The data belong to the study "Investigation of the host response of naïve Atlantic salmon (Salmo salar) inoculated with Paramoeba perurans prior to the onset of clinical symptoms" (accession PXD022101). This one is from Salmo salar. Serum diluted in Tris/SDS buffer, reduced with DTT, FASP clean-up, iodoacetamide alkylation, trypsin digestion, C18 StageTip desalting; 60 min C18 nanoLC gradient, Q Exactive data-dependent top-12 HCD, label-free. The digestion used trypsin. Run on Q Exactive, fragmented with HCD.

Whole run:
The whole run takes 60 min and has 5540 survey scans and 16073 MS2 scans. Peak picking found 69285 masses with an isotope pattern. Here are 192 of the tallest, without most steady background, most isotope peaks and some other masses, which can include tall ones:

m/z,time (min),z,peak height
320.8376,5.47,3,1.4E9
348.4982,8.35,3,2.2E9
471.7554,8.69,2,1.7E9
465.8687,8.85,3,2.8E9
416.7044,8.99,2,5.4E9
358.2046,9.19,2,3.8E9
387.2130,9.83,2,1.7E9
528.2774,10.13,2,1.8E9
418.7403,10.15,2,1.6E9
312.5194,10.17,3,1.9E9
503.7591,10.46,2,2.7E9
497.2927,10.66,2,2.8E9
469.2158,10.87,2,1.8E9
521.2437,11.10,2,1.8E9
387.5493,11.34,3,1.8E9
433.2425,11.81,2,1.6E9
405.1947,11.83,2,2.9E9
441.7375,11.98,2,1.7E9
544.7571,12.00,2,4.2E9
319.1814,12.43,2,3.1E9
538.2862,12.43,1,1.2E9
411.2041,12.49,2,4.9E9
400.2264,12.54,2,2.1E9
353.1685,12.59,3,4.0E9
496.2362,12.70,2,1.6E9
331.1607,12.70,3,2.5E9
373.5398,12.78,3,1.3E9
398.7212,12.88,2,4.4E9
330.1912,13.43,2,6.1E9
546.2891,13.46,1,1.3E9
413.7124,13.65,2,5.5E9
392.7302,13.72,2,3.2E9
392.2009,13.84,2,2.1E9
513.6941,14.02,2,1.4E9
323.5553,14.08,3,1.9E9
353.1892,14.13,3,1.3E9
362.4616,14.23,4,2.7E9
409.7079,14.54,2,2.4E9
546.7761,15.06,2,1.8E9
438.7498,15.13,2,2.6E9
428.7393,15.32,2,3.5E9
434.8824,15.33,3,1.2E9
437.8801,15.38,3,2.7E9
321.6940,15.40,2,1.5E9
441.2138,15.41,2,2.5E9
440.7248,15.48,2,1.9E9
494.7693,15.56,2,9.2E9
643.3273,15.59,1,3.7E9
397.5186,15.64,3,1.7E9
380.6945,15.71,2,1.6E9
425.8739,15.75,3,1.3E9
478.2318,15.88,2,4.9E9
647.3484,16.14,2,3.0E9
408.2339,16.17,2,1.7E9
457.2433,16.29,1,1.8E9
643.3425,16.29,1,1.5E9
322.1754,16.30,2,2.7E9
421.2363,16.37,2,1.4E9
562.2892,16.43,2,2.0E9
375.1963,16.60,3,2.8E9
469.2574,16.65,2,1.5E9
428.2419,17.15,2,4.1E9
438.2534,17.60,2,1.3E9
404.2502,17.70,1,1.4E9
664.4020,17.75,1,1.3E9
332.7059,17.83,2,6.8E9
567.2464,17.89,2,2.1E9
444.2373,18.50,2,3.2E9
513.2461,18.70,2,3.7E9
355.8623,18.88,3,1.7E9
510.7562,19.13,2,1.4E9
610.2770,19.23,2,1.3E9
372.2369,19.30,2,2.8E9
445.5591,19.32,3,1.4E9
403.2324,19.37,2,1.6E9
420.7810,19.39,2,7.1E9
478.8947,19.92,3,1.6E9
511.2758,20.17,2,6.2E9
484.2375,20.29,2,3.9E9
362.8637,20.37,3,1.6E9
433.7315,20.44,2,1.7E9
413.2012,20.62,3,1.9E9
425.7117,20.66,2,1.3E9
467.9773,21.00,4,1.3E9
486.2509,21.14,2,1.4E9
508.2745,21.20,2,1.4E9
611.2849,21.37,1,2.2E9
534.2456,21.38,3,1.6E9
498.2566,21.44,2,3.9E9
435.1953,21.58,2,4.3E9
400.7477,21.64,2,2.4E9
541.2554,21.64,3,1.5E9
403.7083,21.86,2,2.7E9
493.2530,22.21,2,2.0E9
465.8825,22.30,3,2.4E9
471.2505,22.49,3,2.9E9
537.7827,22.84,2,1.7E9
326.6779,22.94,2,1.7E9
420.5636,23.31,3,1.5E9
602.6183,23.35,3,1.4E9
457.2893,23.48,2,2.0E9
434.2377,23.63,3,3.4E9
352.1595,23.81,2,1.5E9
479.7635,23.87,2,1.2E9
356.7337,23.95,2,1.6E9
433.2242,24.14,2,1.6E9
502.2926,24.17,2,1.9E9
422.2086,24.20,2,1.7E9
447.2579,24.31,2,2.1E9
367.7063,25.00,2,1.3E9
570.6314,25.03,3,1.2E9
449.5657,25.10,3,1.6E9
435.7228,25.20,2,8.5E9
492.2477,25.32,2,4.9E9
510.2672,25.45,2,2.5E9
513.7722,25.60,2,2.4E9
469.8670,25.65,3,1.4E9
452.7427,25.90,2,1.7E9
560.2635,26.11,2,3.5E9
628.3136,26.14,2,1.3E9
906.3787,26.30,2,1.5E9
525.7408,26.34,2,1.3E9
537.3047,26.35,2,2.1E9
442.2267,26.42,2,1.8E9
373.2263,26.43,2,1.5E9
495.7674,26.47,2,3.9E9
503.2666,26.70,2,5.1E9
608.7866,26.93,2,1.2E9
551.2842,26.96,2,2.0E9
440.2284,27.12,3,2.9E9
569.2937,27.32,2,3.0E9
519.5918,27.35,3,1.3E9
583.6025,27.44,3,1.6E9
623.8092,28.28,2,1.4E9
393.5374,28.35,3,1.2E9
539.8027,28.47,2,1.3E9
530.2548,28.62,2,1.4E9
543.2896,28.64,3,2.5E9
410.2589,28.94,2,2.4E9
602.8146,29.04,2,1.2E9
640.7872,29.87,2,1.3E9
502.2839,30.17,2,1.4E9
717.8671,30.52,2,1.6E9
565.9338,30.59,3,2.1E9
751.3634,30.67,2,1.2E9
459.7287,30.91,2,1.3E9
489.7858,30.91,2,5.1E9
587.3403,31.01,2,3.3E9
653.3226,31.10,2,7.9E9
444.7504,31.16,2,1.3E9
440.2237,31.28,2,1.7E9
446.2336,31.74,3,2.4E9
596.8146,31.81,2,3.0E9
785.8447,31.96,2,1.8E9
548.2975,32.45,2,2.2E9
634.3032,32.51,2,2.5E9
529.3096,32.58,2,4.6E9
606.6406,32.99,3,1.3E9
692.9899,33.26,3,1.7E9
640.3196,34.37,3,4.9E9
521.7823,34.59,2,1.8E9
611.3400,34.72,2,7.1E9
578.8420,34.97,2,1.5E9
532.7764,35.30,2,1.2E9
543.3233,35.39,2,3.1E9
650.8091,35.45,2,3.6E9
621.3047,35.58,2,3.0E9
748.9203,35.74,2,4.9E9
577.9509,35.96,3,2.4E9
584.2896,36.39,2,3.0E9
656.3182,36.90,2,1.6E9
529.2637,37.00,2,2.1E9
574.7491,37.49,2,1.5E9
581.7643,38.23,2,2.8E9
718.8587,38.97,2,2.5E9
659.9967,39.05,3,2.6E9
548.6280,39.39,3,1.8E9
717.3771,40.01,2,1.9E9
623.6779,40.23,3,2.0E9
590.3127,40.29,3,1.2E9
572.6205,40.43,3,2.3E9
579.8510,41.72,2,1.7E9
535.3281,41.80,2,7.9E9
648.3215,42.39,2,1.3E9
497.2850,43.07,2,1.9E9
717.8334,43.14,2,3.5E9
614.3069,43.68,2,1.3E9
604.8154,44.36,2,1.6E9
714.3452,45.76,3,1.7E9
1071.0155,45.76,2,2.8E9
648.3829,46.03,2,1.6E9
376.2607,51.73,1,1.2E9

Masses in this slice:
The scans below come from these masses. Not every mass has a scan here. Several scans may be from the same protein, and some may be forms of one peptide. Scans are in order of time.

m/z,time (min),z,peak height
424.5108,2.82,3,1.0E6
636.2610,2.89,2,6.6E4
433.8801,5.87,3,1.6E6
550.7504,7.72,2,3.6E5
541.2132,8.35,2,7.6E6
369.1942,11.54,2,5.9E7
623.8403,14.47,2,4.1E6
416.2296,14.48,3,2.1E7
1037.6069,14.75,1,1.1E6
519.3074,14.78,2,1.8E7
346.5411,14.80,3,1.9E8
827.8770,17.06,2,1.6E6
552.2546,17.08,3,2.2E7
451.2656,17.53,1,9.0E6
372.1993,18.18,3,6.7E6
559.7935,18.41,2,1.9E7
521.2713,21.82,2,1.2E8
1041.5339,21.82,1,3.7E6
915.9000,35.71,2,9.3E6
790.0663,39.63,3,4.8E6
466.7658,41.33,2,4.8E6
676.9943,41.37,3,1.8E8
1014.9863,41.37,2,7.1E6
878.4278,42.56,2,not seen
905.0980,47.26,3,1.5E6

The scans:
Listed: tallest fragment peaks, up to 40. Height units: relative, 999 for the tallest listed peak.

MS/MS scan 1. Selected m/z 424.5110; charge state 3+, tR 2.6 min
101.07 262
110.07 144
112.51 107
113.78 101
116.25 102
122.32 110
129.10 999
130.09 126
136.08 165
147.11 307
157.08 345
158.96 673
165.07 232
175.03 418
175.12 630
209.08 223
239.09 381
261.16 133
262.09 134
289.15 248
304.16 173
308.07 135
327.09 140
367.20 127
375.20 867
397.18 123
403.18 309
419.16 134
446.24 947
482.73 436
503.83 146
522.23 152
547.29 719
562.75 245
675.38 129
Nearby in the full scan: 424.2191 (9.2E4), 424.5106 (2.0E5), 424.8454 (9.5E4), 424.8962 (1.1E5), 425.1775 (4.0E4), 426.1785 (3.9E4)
ID: M[+15.9949]C[+57.0215]C[+57.0215]EKTAAER
Confidence in the match: 99%
Source protein: Albumin 2 (alb2, Q03156) (or a close relative)
Fragment ions: 175.12: y1; 304.16: y2; 308.07: b2; 375.20: y3; 403.18: precursor-64^3; 446.24: y4; 482.73: y8^2; 547.29: y5; 562.75: y9^2; 675.38: y6

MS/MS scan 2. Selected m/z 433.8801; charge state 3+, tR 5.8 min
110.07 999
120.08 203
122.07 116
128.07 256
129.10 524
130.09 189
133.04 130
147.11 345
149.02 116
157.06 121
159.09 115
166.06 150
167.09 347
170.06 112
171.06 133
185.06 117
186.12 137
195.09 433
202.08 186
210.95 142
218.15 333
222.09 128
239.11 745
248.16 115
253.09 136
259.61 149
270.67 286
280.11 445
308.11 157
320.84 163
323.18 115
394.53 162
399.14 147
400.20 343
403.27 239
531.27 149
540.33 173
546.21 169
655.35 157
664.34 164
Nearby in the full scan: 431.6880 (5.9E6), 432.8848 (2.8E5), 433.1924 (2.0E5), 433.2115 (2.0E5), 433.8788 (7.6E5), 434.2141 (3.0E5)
ID: THC[+57.0215]FVDHK[+57.0215]AK
Confidence in the match: 70%
Source protein: Albumin 2 (alb2, Q03156) (or a close relative), if the peptide is right
Fragment ions: 110.07: H immonium; 120.08: F immonium; 129.10: y1-18; 130.09: y1-17; 133.04: C(cam) immonium; 147.11: y1; 218.15: y2; 239.11: b2; 253.09: internal DH; 270.67: y4^2; 280.11: internal C[+57.0215]F-28; 308.11: internal C[+57.0215]F; 323.18: internal HK[+57.0215]; 399.14: b3; 400.20: y9^3; 403.27: y3; 531.27: y8^2; 540.33: y4; 546.21: b4; 655.35: y5

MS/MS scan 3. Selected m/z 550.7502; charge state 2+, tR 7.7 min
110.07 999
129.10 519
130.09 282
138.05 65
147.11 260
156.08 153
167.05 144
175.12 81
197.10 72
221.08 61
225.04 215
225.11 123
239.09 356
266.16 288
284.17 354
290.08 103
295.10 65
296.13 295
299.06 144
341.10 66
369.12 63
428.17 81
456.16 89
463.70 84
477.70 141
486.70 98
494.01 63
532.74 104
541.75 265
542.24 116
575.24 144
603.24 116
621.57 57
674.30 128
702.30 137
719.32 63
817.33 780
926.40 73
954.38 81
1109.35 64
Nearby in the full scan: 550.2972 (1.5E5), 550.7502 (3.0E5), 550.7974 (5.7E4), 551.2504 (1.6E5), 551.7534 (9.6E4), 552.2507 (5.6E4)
ID: TH[+57.0215]C[+57.0215]FVDHK
Confidence in the match: 65%
Close rivals: [+57.0215]-THC[+57.0215]FVDHK, probability 10%
Source protein: Albumin 2 (alb2, Q03156) (or a close relative), if the peptide is right
Fragment ions (best match): 110.07: H immonium; 129.10: y1-18; 130.09: y1-17; 147.11: y1; 266.16: y2-18; 284.17: y2; 296.13: b2; 428.17: a3; 456.16: b3; 477.70: b7^2; 541.75: precursor-18^2; 542.24: precursor-17^2; 575.24: a4; 603.24: b4; 702.30: b5; 817.33: b6; 926.40: a7; 954.38: b7

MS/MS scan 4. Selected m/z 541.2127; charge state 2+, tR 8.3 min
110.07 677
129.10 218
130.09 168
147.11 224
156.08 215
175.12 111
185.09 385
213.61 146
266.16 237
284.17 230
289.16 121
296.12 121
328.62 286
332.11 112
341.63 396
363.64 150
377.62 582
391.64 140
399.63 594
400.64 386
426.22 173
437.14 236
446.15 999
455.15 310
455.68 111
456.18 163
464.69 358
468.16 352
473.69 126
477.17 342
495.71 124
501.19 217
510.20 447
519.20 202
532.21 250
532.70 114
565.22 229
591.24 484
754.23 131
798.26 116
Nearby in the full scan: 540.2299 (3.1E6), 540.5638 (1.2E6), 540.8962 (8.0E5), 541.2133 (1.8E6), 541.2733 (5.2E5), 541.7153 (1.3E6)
ID: unidentified

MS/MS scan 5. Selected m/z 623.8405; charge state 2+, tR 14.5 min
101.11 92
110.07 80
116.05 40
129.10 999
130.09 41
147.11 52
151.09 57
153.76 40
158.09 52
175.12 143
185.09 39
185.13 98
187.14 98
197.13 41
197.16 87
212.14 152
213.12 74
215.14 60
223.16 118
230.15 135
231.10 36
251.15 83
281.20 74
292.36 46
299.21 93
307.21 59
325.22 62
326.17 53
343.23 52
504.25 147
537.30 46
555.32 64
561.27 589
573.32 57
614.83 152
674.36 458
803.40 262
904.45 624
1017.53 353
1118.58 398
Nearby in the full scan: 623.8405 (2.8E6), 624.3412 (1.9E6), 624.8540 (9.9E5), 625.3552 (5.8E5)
ID: KTITELGGGGGTR
Confidence in the match: 99%
Source protein: Fibrinogen alpha chain isoform X1 (fga, A0A1S3SBW9)
Fragment ions: 101.11: a1; 158.09: y1-17; 175.12: y1; 187.14: internal TI-28; 197.13: internal TI-18; 212.14: b2-18; 213.12: b2-17; 215.14: internal TI; 230.15: b2; 231.10: internal TE; 325.22: b3-18; 343.23: b3; 504.25: y6; 555.32: b5-18; 561.27: y7; 573.32: b5; 614.83: precursor-18^2; 674.36: y8; 803.40: y9; 904.45: y10; 1017.53: y11; 1118.58: y12

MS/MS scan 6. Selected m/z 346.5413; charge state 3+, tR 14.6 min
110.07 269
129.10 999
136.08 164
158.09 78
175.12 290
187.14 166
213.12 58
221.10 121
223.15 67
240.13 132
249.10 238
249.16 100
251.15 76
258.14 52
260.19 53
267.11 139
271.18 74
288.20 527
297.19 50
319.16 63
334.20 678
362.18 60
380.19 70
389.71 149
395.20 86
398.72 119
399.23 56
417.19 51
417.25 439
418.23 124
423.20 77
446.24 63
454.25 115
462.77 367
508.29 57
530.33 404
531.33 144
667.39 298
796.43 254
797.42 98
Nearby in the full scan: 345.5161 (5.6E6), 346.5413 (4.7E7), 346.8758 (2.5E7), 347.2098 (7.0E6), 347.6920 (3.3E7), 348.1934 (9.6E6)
ID: SGIHLLEIR
Confidence in the match: 85%
Close rivals: KIEEHILR, probability 10%
Fragment ions (best match): 110.07: H immonium; 158.09: y1-17; 175.12: y1; 240.13: b3-18; 258.14: b3; 271.18: y2-17; 288.20: y2; 395.20: b4; 417.25: y3; 508.29: b5; 530.33: y4

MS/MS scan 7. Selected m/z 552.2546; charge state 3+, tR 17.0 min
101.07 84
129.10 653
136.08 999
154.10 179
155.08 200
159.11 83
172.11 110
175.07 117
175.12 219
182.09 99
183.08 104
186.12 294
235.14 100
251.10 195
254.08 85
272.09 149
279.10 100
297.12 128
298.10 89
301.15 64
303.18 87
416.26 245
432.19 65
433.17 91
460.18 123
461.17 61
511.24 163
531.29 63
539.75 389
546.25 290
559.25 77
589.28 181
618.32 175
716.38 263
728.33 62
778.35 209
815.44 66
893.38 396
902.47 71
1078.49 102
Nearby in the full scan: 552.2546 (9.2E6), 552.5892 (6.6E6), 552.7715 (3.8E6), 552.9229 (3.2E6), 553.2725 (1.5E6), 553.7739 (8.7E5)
ID: QADYVGKDC[+57.0215]SDIQR
Confidence in the match: 99%
Source protein: Fibrinogen alpha chain isoform X1 (fga, A0A1S3SBW9)
Fragment ions: 101.07: a1; 136.08: Y immonium; 172.11: a2; 175.12: y1; 182.09: b2-18; 183.08: b2-17; 186.12: internal GK; 251.10: internal DY-28; 279.10: internal DY; 297.12: b3-18; 298.10: b3-17; 301.15: y5-17^2; 303.18: y2; 416.26: y3; 460.18: b4-18; 461.17: b4-17; 511.24: y8^2; 531.29: y4; 539.75: y9^2; 546.25: precursor-18^3; 559.25: b5-18; 589.28: y10^2; 618.32: y5; 728.33: y12^2; 778.35: y6; 893.38: y7; 1078.49: y9

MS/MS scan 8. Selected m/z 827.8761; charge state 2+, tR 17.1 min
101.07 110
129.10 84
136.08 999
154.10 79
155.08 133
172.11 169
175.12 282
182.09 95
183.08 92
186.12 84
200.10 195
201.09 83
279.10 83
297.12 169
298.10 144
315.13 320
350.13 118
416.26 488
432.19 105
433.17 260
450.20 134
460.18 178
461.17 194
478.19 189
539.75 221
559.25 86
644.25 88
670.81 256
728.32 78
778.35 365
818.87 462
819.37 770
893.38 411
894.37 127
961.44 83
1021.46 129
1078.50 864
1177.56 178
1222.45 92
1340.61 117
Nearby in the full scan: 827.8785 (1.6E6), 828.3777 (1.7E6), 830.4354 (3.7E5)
Same neutral mass as scan 7, at another charge and at about the same time. The peaks in common include that scan's y1, y3, y6, y7, y9, y9^2 and y12^2.
ID: QADYVGKDC[+57.0215]SDIQR
Confidence in the match: 99%
Source protein: Fibrinogen alpha chain isoform X1 (fga, A0A1S3SBW9)
Fragment ions: 101.07: a1; 136.08: Y immonium; 172.11: a2; 175.12: y1; 182.09: b2-18; 183.08: b2-17; 186.12: internal GK; 200.10: b2; 279.10: internal DY; 297.12: b3-18; 298.10: b3-17; 315.13: b3; 350.13: internal ADY; 416.26: y3; 450.20: a4; 460.18: b4-18; 461.17: b4-17; 478.19: b4; 539.75: y9^2; 559.25: b5-18; 670.81: y11^2; 728.32: y12^2; 778.35: y6; 818.87: precursor-18^2; 819.37: precursor-17^2; 893.38: y7; 1021.46: y8; 1078.50: y9; 1177.56: y10; 1340.61: y11

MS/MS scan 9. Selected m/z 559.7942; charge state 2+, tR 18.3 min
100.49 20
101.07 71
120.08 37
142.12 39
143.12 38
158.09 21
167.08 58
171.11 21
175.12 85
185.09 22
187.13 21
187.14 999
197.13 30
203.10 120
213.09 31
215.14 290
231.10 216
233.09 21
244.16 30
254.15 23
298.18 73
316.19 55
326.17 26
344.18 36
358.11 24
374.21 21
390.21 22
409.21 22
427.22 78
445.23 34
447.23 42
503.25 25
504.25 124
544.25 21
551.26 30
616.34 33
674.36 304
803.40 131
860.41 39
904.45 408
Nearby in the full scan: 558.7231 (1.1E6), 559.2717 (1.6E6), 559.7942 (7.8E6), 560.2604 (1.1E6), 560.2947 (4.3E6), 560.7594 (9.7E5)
Compared with scan 5, this peptide measures about 128.09 Da lighter. Recurring here: that scan's y1, y6, y8, y9 and y10. Moved by the same mass: that scan's b3 to 215.14 (b2 here), b5 to 445.23 (b4 here).
ID: TITELGGGGGTR
Confidence in the match: 99%
Source protein: Fibrinogen alpha chain isoform X1 (fga, A0A1S3SBW9)
Fragment ions: 143.12: internal LG-28; 158.09: y1-17; 171.11: internal LG; 175.12: y1; 187.14: a2; 197.13: b2-18; 203.10: internal TE-28; 213.09: internal TE-18; 215.14: b2; 231.10: internal TE; 298.18: b3-18; 316.19: b3; 326.17: internal ITE-18; 344.18: internal ITE; 390.21: y4; 427.22: b4-18; 445.23: b4; 447.23: y5; 504.25: y6; 544.25: y7-17; 674.36: y8; 803.40: y9; 904.45: y10

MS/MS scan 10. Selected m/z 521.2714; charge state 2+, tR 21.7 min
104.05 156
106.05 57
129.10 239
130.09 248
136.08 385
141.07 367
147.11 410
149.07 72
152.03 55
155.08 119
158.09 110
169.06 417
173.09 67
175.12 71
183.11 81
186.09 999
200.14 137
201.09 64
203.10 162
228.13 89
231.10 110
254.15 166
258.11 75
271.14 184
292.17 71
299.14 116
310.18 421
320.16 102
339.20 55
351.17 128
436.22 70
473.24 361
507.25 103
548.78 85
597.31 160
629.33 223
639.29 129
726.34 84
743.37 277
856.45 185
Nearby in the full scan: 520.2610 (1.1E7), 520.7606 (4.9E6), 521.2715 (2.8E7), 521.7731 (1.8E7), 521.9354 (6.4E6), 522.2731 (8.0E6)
ID: ANLNGVYYK
Confidence in the match: 99%
Source protein: Fibrinogen alpha chain isoform X1 (fga, A0A1S3SBW9)
Fragment ions: 129.10: y1-18; 130.09: y1-17; 136.08: Y immonium; 147.11: y1; 158.09: a2; 169.06: b2-17; 186.09: b2; 200.14: internal NL-28; 228.13: internal NL; 271.14: internal NGV; 292.17: y2-18; 310.18: y2; 320.16: internal GVY; 473.24: y3; 629.33: y5; 726.34: y6-17; 743.37: y6; 856.45: y7

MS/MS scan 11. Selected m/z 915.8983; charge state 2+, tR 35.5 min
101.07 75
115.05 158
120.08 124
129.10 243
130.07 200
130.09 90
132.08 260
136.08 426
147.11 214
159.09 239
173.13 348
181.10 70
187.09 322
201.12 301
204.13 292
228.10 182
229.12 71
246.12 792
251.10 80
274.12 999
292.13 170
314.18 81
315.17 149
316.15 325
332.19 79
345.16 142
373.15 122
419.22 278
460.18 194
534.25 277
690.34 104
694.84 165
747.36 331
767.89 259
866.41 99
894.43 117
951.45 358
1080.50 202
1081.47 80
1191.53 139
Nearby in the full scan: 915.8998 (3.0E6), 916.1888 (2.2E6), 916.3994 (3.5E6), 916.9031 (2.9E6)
ID: SWADYQEGFGGVDSQGK
Confidence in the match: 99%
Source protein: Fibrinogen alpha chain isoform X1 (fga, A0A1S3SBW9)
Fragment ions: 101.07: Q immonium; 115.05: internal GG; 120.08: F immonium; 129.10: y1-18; 130.09: y1-17; 136.08: Y immonium; 147.11: y1; 159.09: W immonium; 204.13: y2; 246.12: a2; 274.12: b2; 292.13: internal YQ; 314.18: y3-18; 315.17: y3-17; 332.19: y3; 345.16: b3; 373.15: internal WAD; 419.22: y4; 460.18: b4; 534.25: y5; 690.34: y7; 747.36: y8; 894.43: y9; 951.45: y10; 1080.50: y11; 1191.53: y12-17

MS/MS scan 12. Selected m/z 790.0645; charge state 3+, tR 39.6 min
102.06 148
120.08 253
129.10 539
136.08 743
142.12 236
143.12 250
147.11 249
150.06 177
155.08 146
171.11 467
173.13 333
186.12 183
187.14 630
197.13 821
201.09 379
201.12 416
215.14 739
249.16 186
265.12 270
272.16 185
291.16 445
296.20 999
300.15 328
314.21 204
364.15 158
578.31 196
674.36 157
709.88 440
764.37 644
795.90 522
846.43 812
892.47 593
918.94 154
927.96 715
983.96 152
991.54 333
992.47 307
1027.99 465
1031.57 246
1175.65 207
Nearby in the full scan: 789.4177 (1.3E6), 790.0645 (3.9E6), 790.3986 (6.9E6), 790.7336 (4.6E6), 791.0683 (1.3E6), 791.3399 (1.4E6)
ID: LTVAEYTGDAGDALVKGESSLGSK
Confidence in the match: 99%
Source protein: Fibrinogen alpha chain isoform X1 (fga, A0A1S3SBW9)
Fragment ions: 102.06: E immonium; 129.10: y1-18; 136.08: Y immonium; 143.12: internal VA-28; 147.11: y1; 171.11: internal VA; 173.13: internal TV-28; 186.12: internal KG; 187.14: a2; 197.13: b2-18; 201.09: internal AE; 201.12: internal TV; 215.14: b2; 265.12: internal YT; 272.16: internal TVA; 291.16: y3; 296.20: b3-18; 300.15: internal VAE; 314.21: b3; 364.15: internal AEY; 578.31: y6; 674.36: y14^2; 709.88: y15^2; 764.37: y8; 795.90: y17^2; 846.43: y18^2; 892.47: y9; 918.94: y19-18^2; 927.96: y19^2; 983.96: y20-17^2; 991.54: y10; 992.47: y20^2; 1027.99: y21^2; 1175.65: y12

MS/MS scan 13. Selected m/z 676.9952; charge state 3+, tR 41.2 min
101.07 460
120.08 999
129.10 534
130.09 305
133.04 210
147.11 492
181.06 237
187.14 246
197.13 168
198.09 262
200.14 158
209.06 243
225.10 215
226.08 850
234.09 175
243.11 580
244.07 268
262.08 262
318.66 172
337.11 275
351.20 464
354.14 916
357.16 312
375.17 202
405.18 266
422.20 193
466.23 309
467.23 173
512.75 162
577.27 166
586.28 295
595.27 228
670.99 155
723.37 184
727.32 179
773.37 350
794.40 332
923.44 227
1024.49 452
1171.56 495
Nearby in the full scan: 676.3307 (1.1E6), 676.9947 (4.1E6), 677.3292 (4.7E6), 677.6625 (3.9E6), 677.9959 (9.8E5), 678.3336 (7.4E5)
ID: QNQIC[+57.0215]TIFTEAKEDGFK
Confidence in the match: 99%
Source protein: Albumin 2 (alb2, Q03156) (or a close relative)
Fragment ions: 101.07: a1; 120.08: F immonium; 129.10: y1-18; 130.09: y1-17; 133.04: C(cam) immonium; 147.11: y1; 200.14: internal AK; 225.10: b2-18; 226.08: b2-17; 234.09: internal C[+57.0215]T-28; 243.11: b2; 244.07: internal C[+57.0215]T-18; 262.08: internal C[+57.0215]T; 351.20: y3; 354.14: b3-17; 357.16: internal IC[+57.0215]T-18; 375.17: internal IC[+57.0215]T; 466.23: y4; 467.23: b4-17; 512.75: y9^2; 577.27: y5-18; 586.28: y10^2; 595.27: y5; 670.99: precursor-18^3; 723.37: y6; 727.32: b6-18; 773.37: y13^2; 794.40: y7; 923.44: y8; 1024.49: y9; 1171.56: y10

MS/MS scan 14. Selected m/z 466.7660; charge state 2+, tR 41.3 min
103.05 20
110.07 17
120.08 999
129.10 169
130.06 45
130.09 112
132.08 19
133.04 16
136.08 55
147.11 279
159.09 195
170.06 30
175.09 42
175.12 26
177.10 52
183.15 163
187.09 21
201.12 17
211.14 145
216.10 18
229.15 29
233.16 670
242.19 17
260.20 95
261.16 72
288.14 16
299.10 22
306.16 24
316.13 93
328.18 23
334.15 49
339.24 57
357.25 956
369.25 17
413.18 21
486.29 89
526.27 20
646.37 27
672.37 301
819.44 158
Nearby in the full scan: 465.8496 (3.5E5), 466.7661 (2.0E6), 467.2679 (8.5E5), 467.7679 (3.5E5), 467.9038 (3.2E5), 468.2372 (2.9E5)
ID: LFWEPLK
Confidence in the match: 99%
Source protein: Glutathione peroxidase (gpx3, A0A1S3SWV1)
Fragment ions: 120.08: F immonium; 129.10: y1-18; 130.09: y1-17; 147.11: y1; 159.09: W immonium; 183.15: internal PL-28; 211.14: internal PL; 233.16: a2; 242.19: y2-18; 260.20: y2; 261.16: b2; 288.14: internal WE-28; 306.16: internal FW-28; 316.13: internal WE; 328.18: y5-17^2; 334.15: internal FW; 339.24: y3-18; 357.25: y3; 413.18: internal WEP; 486.29: y4; 526.27: internal WEPL; 672.37: y5; 819.44: y6

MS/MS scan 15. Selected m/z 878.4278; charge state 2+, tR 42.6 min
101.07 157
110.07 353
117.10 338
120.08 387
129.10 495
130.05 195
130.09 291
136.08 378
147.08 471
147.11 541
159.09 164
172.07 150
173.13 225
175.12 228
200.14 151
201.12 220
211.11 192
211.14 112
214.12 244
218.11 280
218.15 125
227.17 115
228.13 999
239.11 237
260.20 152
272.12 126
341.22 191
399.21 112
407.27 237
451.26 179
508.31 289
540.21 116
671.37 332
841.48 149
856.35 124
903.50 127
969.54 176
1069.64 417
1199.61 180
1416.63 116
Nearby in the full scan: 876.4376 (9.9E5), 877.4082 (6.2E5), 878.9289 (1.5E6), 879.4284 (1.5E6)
ID: GDVNGNTEQAVYTFLK
Confidence in the match: 99%
Source protein: Glutathione peroxidase (gpx3, A0A1S3SWV1)
Fragment ions: 101.07: Q immonium; 120.08: F immonium; 129.10: y1-18; 130.09: y1-17; 136.08: Y immonium; 147.11: y1; 260.20: y2; 272.12: b3; 407.27: y3; 508.31: y4; 540.21: b6-17; 671.37: y5; 841.48: y7; 969.54: y8

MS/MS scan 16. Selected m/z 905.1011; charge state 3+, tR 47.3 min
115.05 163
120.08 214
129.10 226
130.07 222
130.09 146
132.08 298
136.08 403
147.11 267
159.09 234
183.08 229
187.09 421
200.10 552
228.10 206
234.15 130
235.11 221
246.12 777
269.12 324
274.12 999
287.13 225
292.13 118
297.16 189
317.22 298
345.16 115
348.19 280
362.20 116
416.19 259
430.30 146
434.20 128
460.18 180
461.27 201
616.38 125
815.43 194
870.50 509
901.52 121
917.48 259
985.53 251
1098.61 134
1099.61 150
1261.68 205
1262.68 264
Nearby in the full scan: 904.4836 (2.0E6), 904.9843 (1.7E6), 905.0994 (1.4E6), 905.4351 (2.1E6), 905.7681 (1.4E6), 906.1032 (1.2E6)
Against scan 11, this peptide measures about 882.50 Da heavier. The peaks in common include scan 11's b2, b3, b4 and y1.
ID: SWADYQEGFGGVDSQGKGEVWLGLK
Confidence in the match: 90%
Source protein: Fibrinogen alpha chain isoform X1 (fga, A0A1S3SBW9)
Fragment ions: 115.05: internal GG; 120.08: F immonium; 129.10: y1-18; 130.09: y1-17; 136.08: Y immonium; 147.11: y1; 159.09: W immonium; 246.12: a2; 274.12: b2; 292.13: internal YQ; 317.22: y3; 345.16: b3; 430.30: y4; 460.18: b4; 616.38: y5; 815.43: y16^2; 901.52: y8; 917.48: y18^2
Probably mixed in: AQSFIYIDPAQIVQSK (2+, m/z 904.48): 200.10: b2; 234.15: y2; 287.13: b3; 362.20: y3; 434.20: b4; 461.27: y4; 870.50: y8; 985.53: y9; 1098.61: y10; 1261.68: y11

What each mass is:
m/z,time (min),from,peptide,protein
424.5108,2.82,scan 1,M[+15.9949]C[+57.0215]C[+57.0215]EKTAAER,alb2 (or a close relative)
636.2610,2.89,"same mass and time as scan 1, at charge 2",M[+15.9949]C[+57.0215]C[+57.0215]EKTAAER,alb2 (or a close relative)
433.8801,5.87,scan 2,THC[+57.0215]FVDHK[+57.0215]AK (uncertain),"alb2 (or a close relative), if the peptide is right"
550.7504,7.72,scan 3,TH[+57.0215]C[+57.0215]FVDHK (uncertain),"alb2 (or a close relative), if the peptide is right"
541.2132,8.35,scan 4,no label,-
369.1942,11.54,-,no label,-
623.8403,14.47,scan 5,KTITELGGGGGTR,fga
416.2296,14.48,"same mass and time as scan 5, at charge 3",KTITELGGGGGTR,fga
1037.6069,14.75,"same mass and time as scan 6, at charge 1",SGIHLLEIR,-
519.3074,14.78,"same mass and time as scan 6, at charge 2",SGIHLLEIR,-
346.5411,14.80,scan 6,SGIHLLEIR,-
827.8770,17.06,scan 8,QADYVGKDC[+57.0215]SDIQR,fga
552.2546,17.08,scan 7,QADYVGKDC[+57.0215]SDIQR,fga
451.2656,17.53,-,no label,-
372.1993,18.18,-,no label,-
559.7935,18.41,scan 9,TITELGGGGGTR,fga
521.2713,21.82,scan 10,ANLNGVYYK,fga
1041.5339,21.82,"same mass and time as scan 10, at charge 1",ANLNGVYYK,fga
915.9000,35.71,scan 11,SWADYQEGFGGVDSQGK,fga
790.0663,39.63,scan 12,LTVAEYTGDAGDALVKGESSLGSK,fga
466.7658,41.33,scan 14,LFWEPLK,gpx3
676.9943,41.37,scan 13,QNQIC[+57.0215]TIFTEAKEDGFK,alb2 (or a close relative)
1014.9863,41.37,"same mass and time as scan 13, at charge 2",QNQIC[+57.0215]TIFTEAKEDGFK,alb2 (or a close relative)
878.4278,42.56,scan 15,GDVNGNTEQAVYTFLK,gpx3
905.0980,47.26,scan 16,SWADYQEGFGGVDSQGKGEVWLGLK,fga

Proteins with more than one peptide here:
- Scans 1 and 13: 2 peptides of Albumin 2 (alb2, Q03156). These scans cover residues 22-38 and 106-115 of its 608 residues. Each could also come from a close relative. Scans 2 and 3 may belong here too.
- Scans 5, 7, 8, 9, 10, 11, 12 and 16: 7 peptides of Fibrinogen alpha chain isoform X1 (fga, A0A1S3SBW9). These scans cover residues 304-316, 485-498, 555-579, 620-643 and 689-697 of its 740 residues.
- Scans 14 and 15: 2 peptides of Glutathione peroxidase (gpx3, A0A1S3SWV1). These scans cover residues 138-153 and 170-176 of its 229 residues.